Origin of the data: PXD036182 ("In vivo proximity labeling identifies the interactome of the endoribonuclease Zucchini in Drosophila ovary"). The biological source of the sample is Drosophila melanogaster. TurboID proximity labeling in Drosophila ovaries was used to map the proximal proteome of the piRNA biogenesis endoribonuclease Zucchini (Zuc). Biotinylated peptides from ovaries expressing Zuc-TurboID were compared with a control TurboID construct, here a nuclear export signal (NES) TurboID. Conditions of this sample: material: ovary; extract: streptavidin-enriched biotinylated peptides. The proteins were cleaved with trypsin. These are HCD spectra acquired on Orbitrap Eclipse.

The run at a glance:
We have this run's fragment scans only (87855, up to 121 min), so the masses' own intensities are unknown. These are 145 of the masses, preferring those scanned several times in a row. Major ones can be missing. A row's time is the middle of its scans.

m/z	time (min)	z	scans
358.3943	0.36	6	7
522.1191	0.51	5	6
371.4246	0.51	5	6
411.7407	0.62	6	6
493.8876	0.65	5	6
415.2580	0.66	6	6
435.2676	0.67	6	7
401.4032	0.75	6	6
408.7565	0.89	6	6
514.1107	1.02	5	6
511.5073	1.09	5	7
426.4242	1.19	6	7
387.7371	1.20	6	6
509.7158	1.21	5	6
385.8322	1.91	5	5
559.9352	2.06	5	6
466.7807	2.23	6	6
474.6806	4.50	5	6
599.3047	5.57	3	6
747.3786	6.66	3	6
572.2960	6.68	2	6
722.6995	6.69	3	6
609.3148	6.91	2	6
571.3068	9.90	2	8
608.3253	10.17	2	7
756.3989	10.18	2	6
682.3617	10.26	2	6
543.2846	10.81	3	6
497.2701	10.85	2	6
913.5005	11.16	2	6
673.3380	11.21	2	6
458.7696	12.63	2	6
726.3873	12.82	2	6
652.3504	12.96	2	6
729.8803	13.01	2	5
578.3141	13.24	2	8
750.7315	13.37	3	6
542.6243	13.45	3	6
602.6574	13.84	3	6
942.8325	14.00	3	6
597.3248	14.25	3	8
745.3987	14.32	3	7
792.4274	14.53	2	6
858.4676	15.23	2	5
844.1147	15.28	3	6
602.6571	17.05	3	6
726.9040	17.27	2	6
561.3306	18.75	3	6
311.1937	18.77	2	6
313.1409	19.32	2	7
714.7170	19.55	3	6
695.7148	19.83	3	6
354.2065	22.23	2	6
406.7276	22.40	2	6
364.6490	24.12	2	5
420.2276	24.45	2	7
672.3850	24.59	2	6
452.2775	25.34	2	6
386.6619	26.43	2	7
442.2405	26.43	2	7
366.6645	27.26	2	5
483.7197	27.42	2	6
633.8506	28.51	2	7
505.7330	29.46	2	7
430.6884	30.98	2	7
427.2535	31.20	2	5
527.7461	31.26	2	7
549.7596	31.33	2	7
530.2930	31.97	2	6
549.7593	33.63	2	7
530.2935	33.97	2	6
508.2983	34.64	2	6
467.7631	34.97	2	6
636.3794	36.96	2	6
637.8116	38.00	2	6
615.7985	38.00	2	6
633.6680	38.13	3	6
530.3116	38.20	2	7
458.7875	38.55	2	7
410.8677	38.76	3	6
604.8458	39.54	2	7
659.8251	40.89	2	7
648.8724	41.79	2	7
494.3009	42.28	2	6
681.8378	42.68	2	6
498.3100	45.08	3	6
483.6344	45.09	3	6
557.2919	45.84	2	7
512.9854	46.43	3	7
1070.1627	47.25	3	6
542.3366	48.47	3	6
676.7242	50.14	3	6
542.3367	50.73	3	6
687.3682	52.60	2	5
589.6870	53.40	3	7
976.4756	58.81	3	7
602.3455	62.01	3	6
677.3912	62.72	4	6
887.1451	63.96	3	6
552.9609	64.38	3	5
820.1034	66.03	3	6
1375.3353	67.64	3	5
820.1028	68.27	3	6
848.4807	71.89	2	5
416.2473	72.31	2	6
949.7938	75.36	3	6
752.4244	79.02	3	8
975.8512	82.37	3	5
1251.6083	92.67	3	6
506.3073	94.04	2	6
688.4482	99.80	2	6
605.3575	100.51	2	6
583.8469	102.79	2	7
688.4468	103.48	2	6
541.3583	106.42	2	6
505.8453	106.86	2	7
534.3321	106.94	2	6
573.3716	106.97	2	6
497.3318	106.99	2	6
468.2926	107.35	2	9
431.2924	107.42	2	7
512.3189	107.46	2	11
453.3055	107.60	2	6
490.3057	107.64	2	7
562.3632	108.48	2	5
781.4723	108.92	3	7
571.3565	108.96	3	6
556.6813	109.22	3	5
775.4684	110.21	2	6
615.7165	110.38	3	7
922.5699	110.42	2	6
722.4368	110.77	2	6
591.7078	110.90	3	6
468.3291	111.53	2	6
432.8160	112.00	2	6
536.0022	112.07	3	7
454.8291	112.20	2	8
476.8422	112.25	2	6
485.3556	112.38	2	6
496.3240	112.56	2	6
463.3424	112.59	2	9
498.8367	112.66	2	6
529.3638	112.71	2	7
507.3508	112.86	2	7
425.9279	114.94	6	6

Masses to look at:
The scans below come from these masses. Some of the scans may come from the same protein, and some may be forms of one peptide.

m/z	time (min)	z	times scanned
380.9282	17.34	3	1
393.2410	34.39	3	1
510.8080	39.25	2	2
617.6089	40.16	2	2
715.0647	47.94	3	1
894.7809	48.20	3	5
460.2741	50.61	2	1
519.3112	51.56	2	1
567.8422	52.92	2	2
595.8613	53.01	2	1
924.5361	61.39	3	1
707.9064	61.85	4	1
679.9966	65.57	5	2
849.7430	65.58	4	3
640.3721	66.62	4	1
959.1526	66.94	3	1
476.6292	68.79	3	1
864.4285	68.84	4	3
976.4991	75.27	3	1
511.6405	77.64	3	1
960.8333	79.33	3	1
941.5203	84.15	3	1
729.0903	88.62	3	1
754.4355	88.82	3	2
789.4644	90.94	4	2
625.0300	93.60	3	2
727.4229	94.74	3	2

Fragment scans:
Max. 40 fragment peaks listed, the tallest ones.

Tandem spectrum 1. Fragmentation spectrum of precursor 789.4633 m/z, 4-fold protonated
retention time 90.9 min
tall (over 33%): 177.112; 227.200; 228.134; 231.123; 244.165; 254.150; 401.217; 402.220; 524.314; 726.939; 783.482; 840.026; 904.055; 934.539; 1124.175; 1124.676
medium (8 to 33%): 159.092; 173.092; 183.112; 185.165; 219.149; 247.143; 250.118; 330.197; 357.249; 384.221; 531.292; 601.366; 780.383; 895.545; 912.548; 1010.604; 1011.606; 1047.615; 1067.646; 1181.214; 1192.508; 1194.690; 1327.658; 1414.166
Ions assigned: 173.09 (b2), 244.17 (y2), 254.15 (b3-H2O), 357.25 (y3), 384.22 (y7-NH3++), 401.22 (b4-H2O), 726.94 (y13++), 783.48 (y14++), 840.03 (y15++), 895.55 (y16-NH3++), 904.06 (y16++), 912.55 (y8), 1010.60 (y18++), 1124.18 (y20++), 1124.68 (y20++ 13C)
Interpretation: ATVFVNYINLNVQLLALDLKKQALDLPK
Match confidence: fairly confident, 90%
Alternatives: none close
Protein: Nucleolar pre-ribosomal-associated protein 1 (Dmel\CG12499, Q9VD07)

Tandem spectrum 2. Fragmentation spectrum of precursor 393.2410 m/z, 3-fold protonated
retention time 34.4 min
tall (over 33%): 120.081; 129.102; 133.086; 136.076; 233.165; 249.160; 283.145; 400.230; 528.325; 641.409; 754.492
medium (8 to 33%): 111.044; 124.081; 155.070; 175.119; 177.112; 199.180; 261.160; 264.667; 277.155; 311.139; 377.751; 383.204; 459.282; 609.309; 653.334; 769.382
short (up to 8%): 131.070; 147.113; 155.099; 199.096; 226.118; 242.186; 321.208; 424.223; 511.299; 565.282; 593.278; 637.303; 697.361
Ions assigned: 120.08 (imm F), 136.08 (imm Y), 175.12 (y1), 226.12 (internal-PQ), 233.17 (a2), 242.19 (internal-IK), 249.16 (internal-YL-CO), 261.16 (b2), 264.67 (y4++), 277.16 (internal-YL), 283.15 (internal-FY-CO), 311.14 (internal-FY), 321.21 (y5++), 377.75 (y6++), 383.20 (y3-NH3), 400.23 (y3), 424.22 (b3), 459.28 (y7++), 511.30 (y4-NH3), 528.33 (y4), 641.41 (y5), 754.49 (y6)
Interpretation: LFYLIKPQR
Match confidence: confident, 99%
Alternatives: none close
Protein: 5'-3' exoribonuclease 1 (pcm, Q9XZU2)

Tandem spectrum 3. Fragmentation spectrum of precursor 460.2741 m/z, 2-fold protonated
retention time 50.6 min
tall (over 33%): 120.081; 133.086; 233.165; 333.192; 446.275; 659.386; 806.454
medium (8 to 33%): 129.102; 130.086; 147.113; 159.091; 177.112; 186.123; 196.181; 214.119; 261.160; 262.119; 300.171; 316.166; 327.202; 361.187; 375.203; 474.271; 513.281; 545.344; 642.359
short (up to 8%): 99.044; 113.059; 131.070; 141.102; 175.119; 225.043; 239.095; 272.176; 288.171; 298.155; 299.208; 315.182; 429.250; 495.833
Ions assigned: 120.08 (imm F), 129.10 (y1-H2O), 130.09 (y1-NH3), 147.11 (y1), 159.09 (imm W), 186.12 (internal-NV-CO), 214.12 (internal-NV), 233.17 (a2), 261.16 (b2), 262.12 (internal-FN), 272.18 (internal-LW-CO), 300.17 (internal-LW), 315.18 (y2-H2O), 316.17 (y2-NH3), 327.20 (internal-NVL), 333.19 (y2), 361.19 (internal-FNV), 375.20 (b3), 429.25 (y3-NH3), 446.28 (y3), 474.27 (b4), 513.28 (internal-NVLW), 545.34 (y4), 642.36 (y5-NH3), 659.39 (y5), 806.45 (y6)
Interpretation: LFNVLWK
Match confidence: confident, 99%
Alternatives: none close
Protein: Nucleolar pre-ribosomal-associated protein 1 (Dmel\CG12499, Q9VD07)

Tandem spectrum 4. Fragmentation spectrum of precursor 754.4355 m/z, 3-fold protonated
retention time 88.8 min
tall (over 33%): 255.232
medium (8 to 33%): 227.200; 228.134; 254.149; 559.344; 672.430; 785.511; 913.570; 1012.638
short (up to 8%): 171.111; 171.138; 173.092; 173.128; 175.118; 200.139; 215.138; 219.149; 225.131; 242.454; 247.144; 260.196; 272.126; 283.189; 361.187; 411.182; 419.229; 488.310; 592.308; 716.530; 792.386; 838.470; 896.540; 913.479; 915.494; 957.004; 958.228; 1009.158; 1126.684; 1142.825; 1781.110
Ions assigned: 173.09 (b2), 254.15 (b3-H2O), 260.20 (y2), 361.19 (internal-FVN), 419.23 (b4), 488.31 (y4), 559.34 (y5), 672.43 (y6), 785.51 (y7), 896.54 (y8-NH3), 913.57 (y8), 1012.64 (y9), 1126.68 (y10)
Interpretation: ATVFVNYINLNVQLLALDLK
Match confidence: confident, 99%
Alternatives: none close
Protein: Nucleolar pre-ribosomal-associated protein 1 (Dmel\CG12499, Q9VD07)

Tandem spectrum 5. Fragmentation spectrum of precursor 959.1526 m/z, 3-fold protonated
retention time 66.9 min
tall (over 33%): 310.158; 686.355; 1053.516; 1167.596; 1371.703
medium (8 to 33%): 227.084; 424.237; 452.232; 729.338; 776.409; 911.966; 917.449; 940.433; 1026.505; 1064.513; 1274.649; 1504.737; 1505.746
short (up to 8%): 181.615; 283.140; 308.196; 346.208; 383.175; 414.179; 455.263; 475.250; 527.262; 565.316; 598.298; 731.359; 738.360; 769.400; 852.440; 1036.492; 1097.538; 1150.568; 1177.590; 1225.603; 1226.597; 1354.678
Ions assigned: 283.14 (internal-PGQ), 308.20 (internal-PPL), 346.21 (y3), 414.18 (internal-PGQM), 452.23 (b5-H2O), 455.26 (internal-PPLF), 475.25 (y4), 527.26 (internal-PFPGQ), 565.32 (internal-LPK(bio)), 598.30 (b6), 686.36 (y11++), 729.34 (b7), 731.36 (y6), 769.40 (internal-PPLFWQ), 776.41 (internal-PNLPK(bio)), 911.97 (y13++), 917.45 (y7), 940.43 (b9), 1036.49 (b10-NH3), 1053.52 (b10), 1064.51 (y8), 1150.57 (b11), 1177.59 (y9), 1274.65 (y10), 1354.68 (y11-NH3), 1371.70 (y11), 1504.74 (b12), 1505.75 (b12 13C)
Interpretation: APFPGQMPNLPK(bio)PPLFWQQEAQK
Match confidence: fairly confident, 90%
Alternatives: none close
Protein: 5'-3' exoribonuclease 1 (pcm, Q9XZU2)

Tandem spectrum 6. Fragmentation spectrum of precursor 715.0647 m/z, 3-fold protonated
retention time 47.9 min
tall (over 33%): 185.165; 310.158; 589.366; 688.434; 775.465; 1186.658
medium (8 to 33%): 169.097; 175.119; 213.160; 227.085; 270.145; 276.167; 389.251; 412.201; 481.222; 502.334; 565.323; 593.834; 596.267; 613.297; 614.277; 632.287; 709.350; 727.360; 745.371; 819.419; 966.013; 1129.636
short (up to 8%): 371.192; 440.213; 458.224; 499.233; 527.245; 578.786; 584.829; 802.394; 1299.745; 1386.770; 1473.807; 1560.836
Ions assigned: 169.10 (internal-PA), 175.12 (y1), 185.17 (a2), 213.16 (b2), 270.15 (internal-PAT), 276.17 (y2), 371.19 (internal-PATT), 389.25 (y3), 412.20 (internal-GK(bio)), 458.22 (internal-PATTS), 481.22 (internal-GK(bio)S-H2O), 499.23 (internal-GK(bio)S), 502.33 (y4), 565.32 (y8++), 584.83 (y9-H2O++), 589.37 (y5), 593.83 (y9++), 688.43 (y6), 775.47 (y7), 966.01 (y17++), 1129.64 (y8), 1186.66 (y9), 1299.75 (y10), 1386.77 (y11), 1473.81 (y12), 1560.84 (y13)
Interpretation: LVPATTSSSIGK(bio)SVSLLTR
Match confidence: fairly confident, 90%
Alternatives: none close
Protein: Vacuolar protein sorting-associated protein 53 homolog (Vps53, Q9VQY8)

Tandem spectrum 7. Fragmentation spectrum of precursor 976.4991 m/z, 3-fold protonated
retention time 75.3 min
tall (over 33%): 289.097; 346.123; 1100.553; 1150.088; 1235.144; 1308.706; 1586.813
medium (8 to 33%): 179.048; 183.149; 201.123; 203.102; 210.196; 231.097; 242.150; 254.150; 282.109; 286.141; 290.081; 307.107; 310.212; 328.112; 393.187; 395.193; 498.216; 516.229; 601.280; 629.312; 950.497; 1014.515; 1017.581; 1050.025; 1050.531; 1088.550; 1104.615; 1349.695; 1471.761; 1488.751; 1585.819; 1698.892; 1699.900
Ions assigned: 201.12 (internal-VT), 203.10 (a2), 231.10 (b2), 286.14 (internal-DIG), 328.11 (b3-H2O), 346.12 (b3), 498.22 (b5-H2O), 516.23 (b5), 629.31 (b6), 1014.52 (y19++), 1017.58 (y10), 1050.03 (y20++), 1050.53 (y20++ 13C), 1100.55 (y21++), 1104.62 (y11), 1150.09 (y22++), 1235.14 (y24++), 1308.71 (y13), 1471.76 (y14), 1585.82 (y15), 1586.81 (y15 13C), 1698.89 (y16), 1699.90 (y16 13C)
Interpretation: TEDIGIVTAEEALNYGFSGVMLRGSGIK
Match confidence: confident, 99%
Alternatives: none close
Protein: Complex I-49kD (ND-49, Q9V4E0)

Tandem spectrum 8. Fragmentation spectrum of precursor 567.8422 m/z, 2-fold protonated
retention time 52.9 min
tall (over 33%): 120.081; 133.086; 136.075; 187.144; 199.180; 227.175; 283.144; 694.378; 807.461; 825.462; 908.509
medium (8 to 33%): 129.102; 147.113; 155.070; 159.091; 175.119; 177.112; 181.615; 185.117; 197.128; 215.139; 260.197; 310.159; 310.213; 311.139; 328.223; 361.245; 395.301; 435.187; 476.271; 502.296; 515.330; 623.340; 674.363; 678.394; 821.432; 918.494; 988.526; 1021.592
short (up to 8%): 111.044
Ions assigned: 120.08 (imm F), 129.10 (y1-H2O), 147.11 (y1), 187.14 (internal-LT-CO), 197.13 (internal-LT-H2O), 199.18 (a2), 215.14 (internal-LT), 227.18 (b2), 260.20 (y2), 310.21 (b3-H2O), 328.22 (b3), 361.25 (y3), 435.19 (internal-AFN(deam)T), 476.27 (y4), 502.30 (y9-H2O++), 623.34 (y5), 694.38 (y6), 807.46 (y7), 908.51 (y8), 1021.59 (y9)
Interpretation: LLTIAFN(deam)TLK
Match confidence: confident, 99%
Alternatives: none close
Protein: Large ribosomal subunit protein eL14 (RpL14, P55841)

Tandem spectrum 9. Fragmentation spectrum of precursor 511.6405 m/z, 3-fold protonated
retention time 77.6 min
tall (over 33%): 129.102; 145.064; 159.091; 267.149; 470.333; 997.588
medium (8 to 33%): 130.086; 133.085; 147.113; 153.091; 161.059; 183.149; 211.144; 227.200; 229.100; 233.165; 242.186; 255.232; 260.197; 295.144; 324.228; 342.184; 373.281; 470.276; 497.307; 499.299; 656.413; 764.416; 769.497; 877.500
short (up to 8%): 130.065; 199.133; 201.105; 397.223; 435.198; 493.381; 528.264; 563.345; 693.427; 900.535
Ions assigned: 129.10 (y1-H2O), 130.09 (y1-NH3), 147.11 (y1), 159.09 (imm W), 183.15 (internal-PL-CO), 201.11 (internal-PM-CO), 211.14 (internal-PL), 229.10 (internal-PM), 242.19 (y2-H2O), 260.20 (y2), 267.15 (a2), 295.14 (b2), 324.23 (internal-PLL), 342.18 (internal-PMI), 373.28 (y3), 397.22 (internal-IWP), 470.28 (internal-LKPM), 470.33 (y4), 499.30 (y8++), 528.26 (internal-PMIW), 563.35 (y9++), 656.41 (y5), 693.43 (y11++), 764.42 (b6), 769.50 (y6), 877.50 (b7), 900.54 (y7), 997.59 (y8)
Interpretation: FFLKPMIWPLLK
Match confidence: confident, 99%
Alternatives: none close
Protein: NADP-retinol dehydrogenase (CG2064-RA, C1C590)

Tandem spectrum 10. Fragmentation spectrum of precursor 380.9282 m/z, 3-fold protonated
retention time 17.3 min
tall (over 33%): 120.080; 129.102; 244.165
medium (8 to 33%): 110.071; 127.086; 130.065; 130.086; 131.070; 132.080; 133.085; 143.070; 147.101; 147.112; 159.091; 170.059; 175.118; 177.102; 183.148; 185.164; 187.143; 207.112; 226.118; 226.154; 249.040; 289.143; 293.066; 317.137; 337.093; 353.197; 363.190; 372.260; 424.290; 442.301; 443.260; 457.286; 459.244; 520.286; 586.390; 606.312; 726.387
Ions assigned: 129.10 (y1-H2O), 130.09 (y1-NH3), 147.11 (y1), 226.15 (y2-H2O), 244.17 (y2), 372.26 (y3), 424.29 (b4-H2O), 442.30 (b4), 586.39 (y5)
Interpretation: KVITLTLKPK
Match confidence: confident, 99%
Alternatives: none close
Protein: Proteasome assembly chaperone 1 (PSMG1, Q9VNI4)

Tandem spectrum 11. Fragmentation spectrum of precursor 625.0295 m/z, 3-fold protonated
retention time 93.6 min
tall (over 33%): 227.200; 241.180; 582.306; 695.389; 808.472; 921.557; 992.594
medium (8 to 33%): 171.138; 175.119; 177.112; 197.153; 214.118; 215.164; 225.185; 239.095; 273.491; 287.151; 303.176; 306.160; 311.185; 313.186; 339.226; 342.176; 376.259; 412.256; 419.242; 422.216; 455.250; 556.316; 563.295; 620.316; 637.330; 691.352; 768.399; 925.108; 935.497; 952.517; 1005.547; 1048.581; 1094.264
Ions assigned: 175.12 (y1), 214.12 (b2), 306.16 (y2), 313.19 (b3), 342.18 (internal-VQN), 412.26 (b4), 419.24 (y3), 582.31 (y4), 637.33 (b6-NH3), 695.39 (y5), 768.40 (b7), 808.47 (y6), 921.56 (y7), 935.50 (b9-NH3), 952.52 (b9), 992.59 (y8), 1048.58 (b10-NH3)
Interpretation: VNVVQNNLALLIYLMR
Match confidence: confident, 99%
Alternatives: none close
Protein: Transcription initiation factor TFIID subunit 6 (Taf6, P49847)

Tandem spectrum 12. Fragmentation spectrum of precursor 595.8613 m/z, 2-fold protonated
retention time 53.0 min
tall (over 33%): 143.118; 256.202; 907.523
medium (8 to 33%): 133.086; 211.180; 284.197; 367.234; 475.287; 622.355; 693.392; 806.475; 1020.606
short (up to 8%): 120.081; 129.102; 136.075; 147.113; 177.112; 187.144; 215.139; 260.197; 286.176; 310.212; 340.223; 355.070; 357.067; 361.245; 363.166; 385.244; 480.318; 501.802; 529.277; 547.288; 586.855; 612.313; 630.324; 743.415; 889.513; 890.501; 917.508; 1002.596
Compared with scan 8, the neutral mass is about 56.04 Da heavier. The peaks in common include that scan's y1, y2 and y3.
Ions assigned: 120.08 (imm F), 129.10 (y1-H2O), 143.12 (a1), 147.11 (y1), 187.14 (internal-LT-CO), 215.14 (internal-LT), 256.20 (a2), 260.20 (y2), 284.20 (b2), 286.18 (internal-TIA), 361.25 (y3), 363.17 (internal-FNT), 367.23 (b3-H2O), 385.24 (b3), 475.29 (y4), 480.32 (b4-H2O), 501.80 (y9-H2O++), 586.86 (prec-H2O++), 622.36 (y5), 693.39 (y6), 806.48 (y7), 889.51 (y8-H2O), 890.50 (y8-NH3), 907.52 (y8), 1002.60 (y9-H2O), 1020.61 (y9)
Interpretation: (cam)-LLTIAFNTLK
Match confidence: leaning, 70%
Alternatives: none close
Protein: Large ribosomal subunit protein eL14 (RpL14, P55841), if the peptide is right

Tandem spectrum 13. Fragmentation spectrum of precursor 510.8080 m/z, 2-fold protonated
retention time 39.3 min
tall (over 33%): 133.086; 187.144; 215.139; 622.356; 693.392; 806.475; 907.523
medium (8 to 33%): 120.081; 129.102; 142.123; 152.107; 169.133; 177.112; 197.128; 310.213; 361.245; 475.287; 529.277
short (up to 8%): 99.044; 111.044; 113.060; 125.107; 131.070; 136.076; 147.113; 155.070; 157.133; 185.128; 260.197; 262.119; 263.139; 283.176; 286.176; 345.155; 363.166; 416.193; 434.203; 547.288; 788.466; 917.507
Relative to scan 8, the neutral mass is about 114.07 Da lighter. The peaks in common include that scan's y1, y2 and y3. Moved by the same mass: scan 8's y7 to 693.39 (y6 here), y9 to 907.52 (y8 here).
Ions assigned: 120.08 (imm F), 129.10 (y1-H2O), 147.11 (y1), 157.13 (internal-IA-CO), 185.13 (internal-IA), 187.14 (a2), 197.13 (b2-H2O), 215.14 (b2), 260.20 (y2), 262.12 (internal-FN), 286.18 (internal-TIA), 310.21 (b3-H2O), 345.16 (internal-FNT-H2O), 361.25 (y3), 363.17 (internal-FNT), 434.20 (internal-AFNT), 475.29 (y4), 622.36 (y5), 693.39 (y6), 788.47 (y7-H2O), 806.48 (y7), 907.52 (y8)
Interpretation: LTIAFNTLK
Match confidence: confident, 99%
Alternatives: none close
Protein: Large ribosomal subunit protein eL14 (RpL14, P55841)

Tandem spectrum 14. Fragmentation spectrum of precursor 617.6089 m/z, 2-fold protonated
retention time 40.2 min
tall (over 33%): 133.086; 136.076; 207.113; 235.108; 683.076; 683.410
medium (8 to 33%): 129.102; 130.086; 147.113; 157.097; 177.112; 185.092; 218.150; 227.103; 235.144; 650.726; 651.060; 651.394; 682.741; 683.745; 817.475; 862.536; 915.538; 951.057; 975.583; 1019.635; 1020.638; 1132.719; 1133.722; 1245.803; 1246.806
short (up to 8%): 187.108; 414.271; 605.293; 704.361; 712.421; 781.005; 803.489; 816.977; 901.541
Ions assigned: no ion series assigned
Interpretation: unassigned

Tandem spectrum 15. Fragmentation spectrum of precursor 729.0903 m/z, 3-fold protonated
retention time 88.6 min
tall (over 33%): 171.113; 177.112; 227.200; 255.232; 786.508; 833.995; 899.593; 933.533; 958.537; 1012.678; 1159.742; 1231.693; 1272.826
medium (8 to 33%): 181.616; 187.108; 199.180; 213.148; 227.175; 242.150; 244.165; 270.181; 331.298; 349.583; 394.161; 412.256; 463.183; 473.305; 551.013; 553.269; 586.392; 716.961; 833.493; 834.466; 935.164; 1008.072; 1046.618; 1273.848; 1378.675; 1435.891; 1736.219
Ions assigned: 171.11 (b2), 187.11 (internal-VS), 199.18 (internal-LL-CO), 227.18 (internal-LL), 244.17 (y2), 270.18 (b3), 394.16 (internal-YTE), 473.31 (y4), 553.27 (internal-EYLF), 586.39 (y5), 786.51 (y7), 833.49 (y14++), 899.59 (y8), 958.54 (y16++), 1008.07 (y17++), 1012.68 (y9), 1159.74 (y10), 1272.83 (y11), 1435.89 (y12)
Interpretation: GIVSYTEYLFLLSILTKPK
Match confidence: confident, 99%
Alternatives: none close
Protein: Mitochondrial calcium uptake 3, isoform D (MICU3, A0A0B4KHF1)

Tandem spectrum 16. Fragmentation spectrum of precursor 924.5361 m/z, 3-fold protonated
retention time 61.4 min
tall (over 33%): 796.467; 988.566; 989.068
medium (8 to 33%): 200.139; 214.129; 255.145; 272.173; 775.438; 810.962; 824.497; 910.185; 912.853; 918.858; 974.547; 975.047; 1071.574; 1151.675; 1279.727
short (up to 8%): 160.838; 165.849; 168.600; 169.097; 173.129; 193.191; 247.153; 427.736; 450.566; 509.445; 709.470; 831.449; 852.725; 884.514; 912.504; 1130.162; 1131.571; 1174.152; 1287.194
Ions assigned: 214.13 (b2), 255.15 (y2-NH3), 272.17 (y2), 709.47 (b7), 775.44 (b14++), 796.47 (y8), 810.96 (y15++), 824.50 (b8), 918.86 (prec-NH3+++), 974.55 (y18++), 975.05 (y18++ 13C), 988.57 (b18++), 989.07 (b18++ 13C), 1151.68 (b11), 1279.73 (b12)
Interpretation: GRLVAIVDVIDQNRVLVDGPLTGVPR
Match confidence: fairly confident, 90%
Alternatives: none close
Protein: Large ribosomal subunit protein eL14 (RpL14, P55841)

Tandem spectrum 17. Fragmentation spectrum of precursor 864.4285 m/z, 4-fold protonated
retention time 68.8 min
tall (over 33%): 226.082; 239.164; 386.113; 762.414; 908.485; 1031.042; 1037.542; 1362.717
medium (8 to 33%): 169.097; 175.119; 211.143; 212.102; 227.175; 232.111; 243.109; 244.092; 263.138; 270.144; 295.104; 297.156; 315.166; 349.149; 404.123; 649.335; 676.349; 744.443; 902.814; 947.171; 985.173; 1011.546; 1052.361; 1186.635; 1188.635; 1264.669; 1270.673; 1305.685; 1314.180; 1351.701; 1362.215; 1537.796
Ions assigned: 212.10 (internal-NP), 226.08 (b2-H2O), 244.09 (b2), 297.16 (internal-SNL-H2O), 315.17 (internal-SNL), 386.11 (b3-H2O), 404.12 (b3), 649.34 (y5), 676.35 (y11++), 762.41 (y6), 908.49 (y23+++), 1037.54 (y8), 1188.64 (y20++), 1264.67 (y10), 1351.70 (y11), 1362.22 (y23++), 1362.72 (y23++ 13C), 1537.80 (y13)
Interpretation: ENC(cam)VDNPSYIEIRDVLSVSNLQFLMENKK
Match confidence: fairly confident, 90%
Alternatives: none close
Protein: Signal recognition particle 19 kDa protein (Srp19, P49963)

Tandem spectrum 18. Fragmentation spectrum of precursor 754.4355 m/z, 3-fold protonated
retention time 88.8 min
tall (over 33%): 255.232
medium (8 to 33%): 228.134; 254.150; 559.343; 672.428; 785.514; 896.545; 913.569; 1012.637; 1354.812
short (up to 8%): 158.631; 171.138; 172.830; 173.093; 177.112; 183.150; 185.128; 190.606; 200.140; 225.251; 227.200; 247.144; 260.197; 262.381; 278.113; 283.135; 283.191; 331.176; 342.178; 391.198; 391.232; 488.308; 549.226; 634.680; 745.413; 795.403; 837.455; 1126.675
The same precursor as scan 4 and at about the same time. The peaks in common include that scan's y2, y4, y5, y6, y7, y8, y9 and y10.
Ions assigned: 173.09 (b2), 254.15 (b3-H2O), 260.20 (y2), 342.18 (internal-NLN), 391.20 (internal-NYI), 488.31 (y4), 559.34 (y5), 672.43 (y6), 785.51 (y7), 795.40 (b7), 896.55 (y8-NH3), 913.57 (y8), 1012.64 (y9), 1126.68 (y10)
Interpretation: ATVFVNYINLNVQLLALDLK
Match confidence: confident, 99%
Alternatives: none close
Protein: Nucleolar pre-ribosomal-associated protein 1 (Dmel\CG12499, Q9VD07)

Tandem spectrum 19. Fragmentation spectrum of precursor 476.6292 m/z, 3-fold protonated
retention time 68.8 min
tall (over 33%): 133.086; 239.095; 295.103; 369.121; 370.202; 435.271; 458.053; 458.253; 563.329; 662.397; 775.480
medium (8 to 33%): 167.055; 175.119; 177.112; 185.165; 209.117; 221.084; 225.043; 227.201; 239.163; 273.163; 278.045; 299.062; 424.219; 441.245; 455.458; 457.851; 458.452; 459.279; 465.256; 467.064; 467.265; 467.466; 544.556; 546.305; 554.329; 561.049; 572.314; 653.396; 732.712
Ions assigned: 175.12 (y1), 424.22 (b4-NH3), 435.27 (y3), 441.25 (b4), 546.31 (y4-NH3), 554.33 (b5), 563.33 (y4), 653.40 (b6), 662.40 (y5), 775.48 (y6)
Interpretation: LQQALVLVQFLR
Match confidence: confident, 99%
Alternatives: none close
Protein: Spectrin alpha chain (alpha-Spec, P13395)

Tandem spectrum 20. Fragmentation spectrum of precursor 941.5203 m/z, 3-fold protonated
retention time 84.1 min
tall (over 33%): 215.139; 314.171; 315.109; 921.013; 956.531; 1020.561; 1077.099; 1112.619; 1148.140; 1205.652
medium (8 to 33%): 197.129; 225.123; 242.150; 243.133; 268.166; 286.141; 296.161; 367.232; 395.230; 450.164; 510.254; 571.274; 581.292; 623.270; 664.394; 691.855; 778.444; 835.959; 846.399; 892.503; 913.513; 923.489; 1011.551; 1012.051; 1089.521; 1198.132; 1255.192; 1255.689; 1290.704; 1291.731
Ions assigned: 215.14 (a2), 225.12 (b2-H2O), 242.15 (internal-LQ), 243.13 (b2), 286.14 (internal-AVD), 296.16 (b3-H2O), 314.17 (b3), 395.23 (b4-H2O), 510.25 (b5-H2O), 581.29 (b6-H2O), 664.39 (y11++), 778.44 (y13++), 835.96 (y14++), 892.50 (y15++), 921.01 (y16++), 956.53 (y17++), 1011.55 (y18-H2O++), 1012.05 (y18-NH3++), 1020.56 (y18++), 1077.10 (y19++), 1112.62 (y20++), 1148.14 (y21++), 1205.65 (y22++), 1255.19 (y23++), 1255.69 (y23++ 13C), 1290.70 (y24++)
Interpretation: ELAVDAALQAGLDVEQITRVTVQNIR
Match confidence: confident, 99%
Alternatives: none close
Protein: Nuclear pore complex protein Nup107 (Nup107, Q9V466)

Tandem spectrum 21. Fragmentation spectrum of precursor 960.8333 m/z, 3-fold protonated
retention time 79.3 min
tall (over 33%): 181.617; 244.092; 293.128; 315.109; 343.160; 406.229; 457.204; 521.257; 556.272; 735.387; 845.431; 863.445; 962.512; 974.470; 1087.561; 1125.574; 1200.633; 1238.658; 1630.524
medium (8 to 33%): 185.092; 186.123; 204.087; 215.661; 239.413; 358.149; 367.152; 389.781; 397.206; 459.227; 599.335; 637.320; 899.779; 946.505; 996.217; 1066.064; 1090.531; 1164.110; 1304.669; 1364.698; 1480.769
Ions assigned: 244.09 (b2), 343.16 (b3), 406.23 (y4), 457.20 (b4), 521.26 (y5), 556.27 (b5), 735.39 (y7), 845.43 (y8-H2O), 863.45 (y8), 962.51 (y9), 1125.57 (y10), 1238.66 (y11)
Interpretation: NEVNVPC(cam)VKNFVELLYVQTLDASTK
Match confidence: confident, 99%
Alternatives: none close
Protein: Protein furry (fry, Q9VT28)

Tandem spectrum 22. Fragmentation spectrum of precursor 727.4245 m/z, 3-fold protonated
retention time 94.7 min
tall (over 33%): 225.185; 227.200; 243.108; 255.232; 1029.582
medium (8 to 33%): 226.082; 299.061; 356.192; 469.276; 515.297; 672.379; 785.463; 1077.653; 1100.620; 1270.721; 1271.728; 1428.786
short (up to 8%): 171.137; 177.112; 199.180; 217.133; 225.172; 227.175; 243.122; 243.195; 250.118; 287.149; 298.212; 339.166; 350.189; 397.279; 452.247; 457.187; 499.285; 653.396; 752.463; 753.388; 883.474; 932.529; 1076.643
Ions assigned: 199.18 (internal-IL-CO), 226.08 (b2-NH3), 227.18 (internal-IL), 243.11 (b2), 298.21 (internal-LIA), 339.17 (b3-NH3), 356.19 (b3), 397.28 (internal-LIAV), 452.25 (b4-NH3), 469.28 (b4), 515.30 (y9++), 653.40 (b6), 672.38 (y6), 752.46 (b7), 785.46 (y7), 932.53 (y8), 1029.58 (y9), 1100.62 (y10), 1270.72 (y12), 1271.73 (y12 13C), 1428.79 (y14)
Interpretation: NQILIAVGTGLAPFLGFLAHK
Match confidence: confident, 99%
Alternatives: none close
Protein: Methionine synthase reductase (CG14882-RA, R9Z0T6)

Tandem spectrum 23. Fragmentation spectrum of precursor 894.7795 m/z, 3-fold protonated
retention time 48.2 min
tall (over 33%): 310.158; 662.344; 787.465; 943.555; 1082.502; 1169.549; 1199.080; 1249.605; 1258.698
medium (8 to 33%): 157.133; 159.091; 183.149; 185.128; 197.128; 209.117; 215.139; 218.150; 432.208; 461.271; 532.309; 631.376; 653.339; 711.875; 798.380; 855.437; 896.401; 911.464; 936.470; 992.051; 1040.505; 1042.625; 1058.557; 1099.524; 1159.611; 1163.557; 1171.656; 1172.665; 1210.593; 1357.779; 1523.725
Ions assigned: 157.13 (a2), 185.13 (b2), 798.38 (y6), 911.46 (y7), 1040.51 (y8), 1058.56 (b10), 1159.61 (b11), 1163.56 (y17++), 1169.55 (y9), 1199.08 (y18++), 1249.61 (y19++), 1523.73 (y10)
Interpretation: AITAADRPYVTK(bio)EELYC(cam)NLTK
Match confidence: tentative, 40%
Alternatives: none close
Protein: Spectrin alpha chain (alpha-Spec, P13395), if the peptide is right

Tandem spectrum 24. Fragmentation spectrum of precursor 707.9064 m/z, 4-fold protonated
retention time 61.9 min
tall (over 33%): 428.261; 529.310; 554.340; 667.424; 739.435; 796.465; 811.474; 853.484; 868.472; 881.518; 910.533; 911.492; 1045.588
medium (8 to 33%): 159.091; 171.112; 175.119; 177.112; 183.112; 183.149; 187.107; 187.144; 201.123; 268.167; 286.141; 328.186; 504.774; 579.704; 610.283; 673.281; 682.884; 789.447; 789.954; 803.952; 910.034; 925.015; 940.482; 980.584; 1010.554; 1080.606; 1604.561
Ions assigned: 171.11 (internal-VA), 175.12 (y1), 268.17 (internal-GPL), 328.19 (internal-IVD), 428.26 (y4), 529.31 (y5), 554.34 (b5), 667.42 (b6), 796.47 (y8), 803.95 (b14++), 853.48 (b15++), 868.47 (y16++), 881.52 (b8), 910.03 (b16++), 910.53 (b16++ 13C), 911.49 (y9), 925.02 (y17++), 980.58 (b9), 1010.55 (y10), 1045.59 (b19++)
Interpretation: (cam)-GRLVAIVDVIDQNRVLVDGPLTGVPR
Match confidence: tentative, 40%
Alternatives: none close
Protein: Large ribosomal subunit protein eL14 (RpL14, P55841), if the peptide is right

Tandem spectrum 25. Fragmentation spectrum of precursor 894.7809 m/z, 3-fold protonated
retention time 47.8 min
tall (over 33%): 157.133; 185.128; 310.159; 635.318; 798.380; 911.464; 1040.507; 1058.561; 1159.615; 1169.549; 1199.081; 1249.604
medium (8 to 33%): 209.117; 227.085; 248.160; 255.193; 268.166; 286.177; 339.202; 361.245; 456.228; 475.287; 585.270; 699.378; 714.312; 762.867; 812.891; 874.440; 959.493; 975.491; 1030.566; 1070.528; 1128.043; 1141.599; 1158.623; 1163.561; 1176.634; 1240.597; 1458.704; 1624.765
Ions assigned: 157.13 (a2), 185.13 (b2), 248.16 (y2), 268.17 (b3-H2O), 286.18 (b3), 339.20 (b4-H2O), 361.25 (y3), 456.23 (internal-TK(bio)), 475.29 (y4), 585.27 (internal-TK(bio)E), 635.32 (y5), 699.38 (b7), 714.31 (internal-TK(bio)EE), 798.38 (y6), 812.89 (y11++), 911.46 (y7), 959.49 (b9), 1030.57 (a10), 1040.51 (y8), 1058.56 (b10), 1070.53 (y15++), 1128.04 (y16++), 1141.60 (b11-H2O), 1159.62 (b11), 1163.56 (y17++), 1169.55 (y9), 1199.08 (y18++), 1240.60 (y19-H2O++), 1249.60 (y19++), 1624.77 (y11)
Interpretation: AITAADRPYVTK(bio)EELYC(cam)NLTK
Match confidence: fairly confident, 90%
Alternatives: none close
Protein: Spectrin alpha chain (alpha-Spec, P13395)

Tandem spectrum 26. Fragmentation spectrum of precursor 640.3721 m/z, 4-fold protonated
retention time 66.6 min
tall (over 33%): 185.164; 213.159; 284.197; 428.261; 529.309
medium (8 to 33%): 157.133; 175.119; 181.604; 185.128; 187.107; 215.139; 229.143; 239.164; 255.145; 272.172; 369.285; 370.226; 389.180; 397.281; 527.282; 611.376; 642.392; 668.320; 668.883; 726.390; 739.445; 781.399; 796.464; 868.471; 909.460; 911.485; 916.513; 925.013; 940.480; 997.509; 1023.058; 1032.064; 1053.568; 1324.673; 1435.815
Compared with scan 16, the neutral mass is about 213.13 Da lighter. The peaks in common include that scan's y2 and y8. Moved by the same mass, divided by the ion's charge: that scan's b8 to 611.38 (b6 here), b14++ to 668.88 (b12++ here).
Ions assigned: 157.13 (internal-AI-CO), 175.12 (y1), 185.13 (internal-AI), 185.16 (a2), 213.16 (b2), 215.14 (internal-LT), 255.15 (y2-NH3), 272.17 (y2), 284.20 (b3), 369.29 (a4), 370.23 (y7++), 397.28 (b4), 428.26 (y4), 529.31 (y5), 611.38 (b6), 642.39 (y6), 668.88 (b12++), 739.45 (y7), 796.46 (y8), 868.47 (y16++), 911.49 (y9), 925.01 (y17++), 1023.06 (y19-H2O++), 1032.06 (y19++), 1435.82 (b13)
Interpretation: LVAIVDVIDQNRVLVDGPLTGVPR
Match confidence: confident, 99%
Alternatives: none close
Protein: Large ribosomal subunit protein eL14 (RpL14, P55841)

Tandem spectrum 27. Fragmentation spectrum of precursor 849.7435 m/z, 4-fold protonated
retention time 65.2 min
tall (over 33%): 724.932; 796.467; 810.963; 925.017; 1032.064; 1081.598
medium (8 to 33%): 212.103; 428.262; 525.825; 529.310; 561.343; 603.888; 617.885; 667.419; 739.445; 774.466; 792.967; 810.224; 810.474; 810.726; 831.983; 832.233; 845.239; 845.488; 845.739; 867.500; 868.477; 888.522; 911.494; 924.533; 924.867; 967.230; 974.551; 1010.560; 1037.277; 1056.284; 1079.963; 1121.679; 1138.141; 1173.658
Relative to scan 16, this peptide measures about 624.36 Da heavier. The peaks in common include that scan's y8, y15++ and y18++.
Ions assigned: 212.10 (b3-H2O), 428.26 (y4), 525.83 (b11++), 529.31 (y5), 561.34 (b12++), 617.89 (b13++), 667.42 (b14++), 724.93 (b15++), 739.45 (y7), 774.47 (b16++), 796.47 (y8), 810.22 (y31++++), 810.47 (y31++++ 13C), 810.73 (y31++++ 13C2), 810.96 (y15++), 831.98 (y32++++), 832.23 (y32++++ 13C), 845.24 (prec-H2O++++), 845.49 (prec-NH3++++), 845.74 (prec-NH3++++ 13C), 867.50 (b25+++), 868.48 (y16++), 888.52 (b18++), 911.49 (y9), 924.53 (y26+++), 924.87 (y26+++ 13C), 925.02 (y17++), 967.23 (y27+++), 974.55 (y18++), 1010.56 (y10), 1032.06 (y19++), 1037.28 (y29+++), 1056.28 (y30+++), 1079.96 (y31+++), 1081.60 (y20++), 1121.68 (b12), 1138.14 (y21++), 1173.66 (y22++)
Interpretation: ASAGPLKGRLVAIVDVIDQNRVLVDGPLTGVPR
Match confidence: confident, 99%
Alternatives: none close
Protein: Large ribosomal subunit protein eL14 (RpL14, P55841)

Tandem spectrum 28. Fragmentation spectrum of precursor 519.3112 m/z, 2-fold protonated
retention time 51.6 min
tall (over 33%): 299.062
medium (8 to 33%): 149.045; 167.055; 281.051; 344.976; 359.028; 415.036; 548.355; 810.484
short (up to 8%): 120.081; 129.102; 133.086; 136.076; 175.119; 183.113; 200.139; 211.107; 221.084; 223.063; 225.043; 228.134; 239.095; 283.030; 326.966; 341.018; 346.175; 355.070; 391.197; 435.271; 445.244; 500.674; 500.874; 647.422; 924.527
Ions assigned: 120.08 (imm F), 136.08 (imm Y), 175.12 (y1), 200.14 (a2), 211.11 (b2-NH3), 228.13 (b2), 391.20 (b3), 435.27 (y3), 548.36 (y4), 647.42 (y5), 810.48 (y6), 924.53 (y7)
Interpretation: LNYVIFLR
Match confidence: confident, 99%
Alternatives: none close
Protein: Nucleolar pre-ribosomal-associated protein 1 (Dmel\CG12499, Q9VD07)

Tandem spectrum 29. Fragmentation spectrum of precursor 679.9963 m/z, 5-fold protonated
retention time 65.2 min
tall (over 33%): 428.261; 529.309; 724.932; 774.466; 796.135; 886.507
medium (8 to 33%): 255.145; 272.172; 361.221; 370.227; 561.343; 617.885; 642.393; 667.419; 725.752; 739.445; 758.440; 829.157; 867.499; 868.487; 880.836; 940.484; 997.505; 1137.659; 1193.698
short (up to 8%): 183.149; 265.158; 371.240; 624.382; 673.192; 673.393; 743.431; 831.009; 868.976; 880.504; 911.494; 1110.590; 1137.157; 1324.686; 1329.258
Same neutral mass as scan 27, at another charge and at about the same time. The peaks in common include that scan's b14++, b15++, b16++, b25+++, y4, y5, y7 and y9.
Ions assigned: 255.15 (y2-NH3), 265.16 (y5++), 272.17 (y2), 361.22 (y7-H2O++), 370.23 (y7++), 371.24 (y3), 428.26 (y4), 529.31 (y5), 561.34 (b12++), 617.89 (b13++), 624.38 (y6-H2O), 642.39 (y6), 667.42 (b14++), 724.93 (b15++), 739.45 (y7), 758.44 (b22+++), 774.47 (b16++), 796.14 (b23+++), 829.16 (b24+++), 831.01 (b17++), 867.50 (b25+++), 886.51 (b26+++), 911.49 (y9), 1137.16 (b22++), 1137.66 (b22++ 13C), 1193.70 (b23++), 1329.26 (b26++)
Interpretation: ASAGPLKGRLVAIVDVIDQNRVLVDGPLTGVPR
Match confidence: confident, 99%
Alternatives: none close
Protein: Large ribosomal subunit protein eL14 (RpL14, P55841)

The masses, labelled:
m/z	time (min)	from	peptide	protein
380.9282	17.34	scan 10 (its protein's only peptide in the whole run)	KVITLTLKPK	PSMG1 (rests on one peptide)
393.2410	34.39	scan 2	LFYLIKPQR	pcm
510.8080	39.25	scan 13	LTIAFNTLK	RpL14
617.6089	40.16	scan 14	not assigned	-
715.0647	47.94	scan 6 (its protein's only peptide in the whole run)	LVPATTSSSIGK(bio)SVSLLTR	Vps53 (rests on one peptide)
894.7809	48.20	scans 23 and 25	AITAADRPYVTK(bio)EELYC(cam)NLTK	alpha-Spec
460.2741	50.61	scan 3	LFNVLWK	Nucleolar pre-ribosomal-associated protein 1 (Q9VD07)
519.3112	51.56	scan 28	LNYVIFLR	Nucleolar pre-ribosomal-associated protein 1 (Q9VD07)
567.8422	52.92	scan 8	LLTIAFN(deam)TLK	RpL14
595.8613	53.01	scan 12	(cam)-LLTIAFNTLK (uncertain)	RpL14, if the peptide is right
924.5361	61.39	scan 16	GRLVAIVDVIDQNRVLVDGPLTGVPR	RpL14
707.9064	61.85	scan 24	(cam)-GRLVAIVDVIDQNRVLVDGPLTGVPR (only a guess)	RpL14, if the peptide is right
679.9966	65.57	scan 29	ASAGPLKGRLVAIVDVIDQNRVLVDGPLTGVPR	RpL14
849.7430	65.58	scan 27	ASAGPLKGRLVAIVDVIDQNRVLVDGPLTGVPR	RpL14
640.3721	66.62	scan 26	LVAIVDVIDQNRVLVDGPLTGVPR	RpL14
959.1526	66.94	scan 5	APFPGQMPNLPK(bio)PPLFWQQEAQK	pcm
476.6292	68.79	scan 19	LQQALVLVQFLR	alpha-Spec
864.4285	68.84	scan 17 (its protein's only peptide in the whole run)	ENC(cam)VDNPSYIEIRDVLSVSNLQFLMENKK	Srp19 (rests on one peptide)
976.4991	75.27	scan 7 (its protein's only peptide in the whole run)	TEDIGIVTAEEALNYGFSGVMLRGSGIK	ND-49 (rests on one peptide)
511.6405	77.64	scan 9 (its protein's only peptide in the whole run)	FFLKPMIWPLLK	NADP-retinol dehydrogenase (C1C590) (rests on one peptide)
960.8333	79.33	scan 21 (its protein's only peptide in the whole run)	NEVNVPC(cam)VKNFVELLYVQTLDASTK	fry (rests on one peptide)
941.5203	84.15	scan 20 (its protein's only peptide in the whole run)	ELAVDAALQAGLDVEQITRVTVQNIR	Nup107 (rests on one peptide)
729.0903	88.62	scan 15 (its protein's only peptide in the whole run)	GIVSYTEYLFLLSILTKPK	MICU3 (rests on one peptide)
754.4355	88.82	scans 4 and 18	ATVFVNYINLNVQLLALDLK	Nucleolar pre-ribosomal-associated protein 1 (Q9VD07)
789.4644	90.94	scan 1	ATVFVNYINLNVQLLALDLKKQALDLPK	Nucleolar pre-ribosomal-associated protein 1 (Q9VD07)
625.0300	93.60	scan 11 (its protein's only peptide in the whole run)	VNVVQNNLALLIYLMR	Taf6 (rests on one peptide)
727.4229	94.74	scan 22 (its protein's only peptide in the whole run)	NQILIAVGTGLAPFLGFLAHK	Methionine synthase reductase (R9Z0T6) (rests on one peptide)

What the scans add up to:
- Scans 1, 3, 4, 18 and 28: 4 peptides of Nucleolar pre-ribosomal-associated protein 1 (Dmel\CG12499, Q9VD07). These scans cover residues 1029-1036, 1339-1366 and 1954-1960 of its 2059 residues.
- Scans 2 and 5: 2 peptides of 5'-3' exoribonuclease 1 (pcm, Q9XZU2). These scans cover residues 71-79 and 1329-1351 of its 1613 residues.
- Scans 8, 13, 16, 26, 27 and 29: 5 peptides of Large ribosomal subunit protein eL14 (RpL14, P55841). These scans cover residues 15-47 and 122-131 of its 166 residues. Scans 12 and 24 may belong here too.
- Scans 19 and 25: 2 peptides of Spectrin alpha chain (alpha-Spec, P13395). These scans cover residues 148-159 and 2357-2377 of its 2415 residues. Scan 23 may belong here too.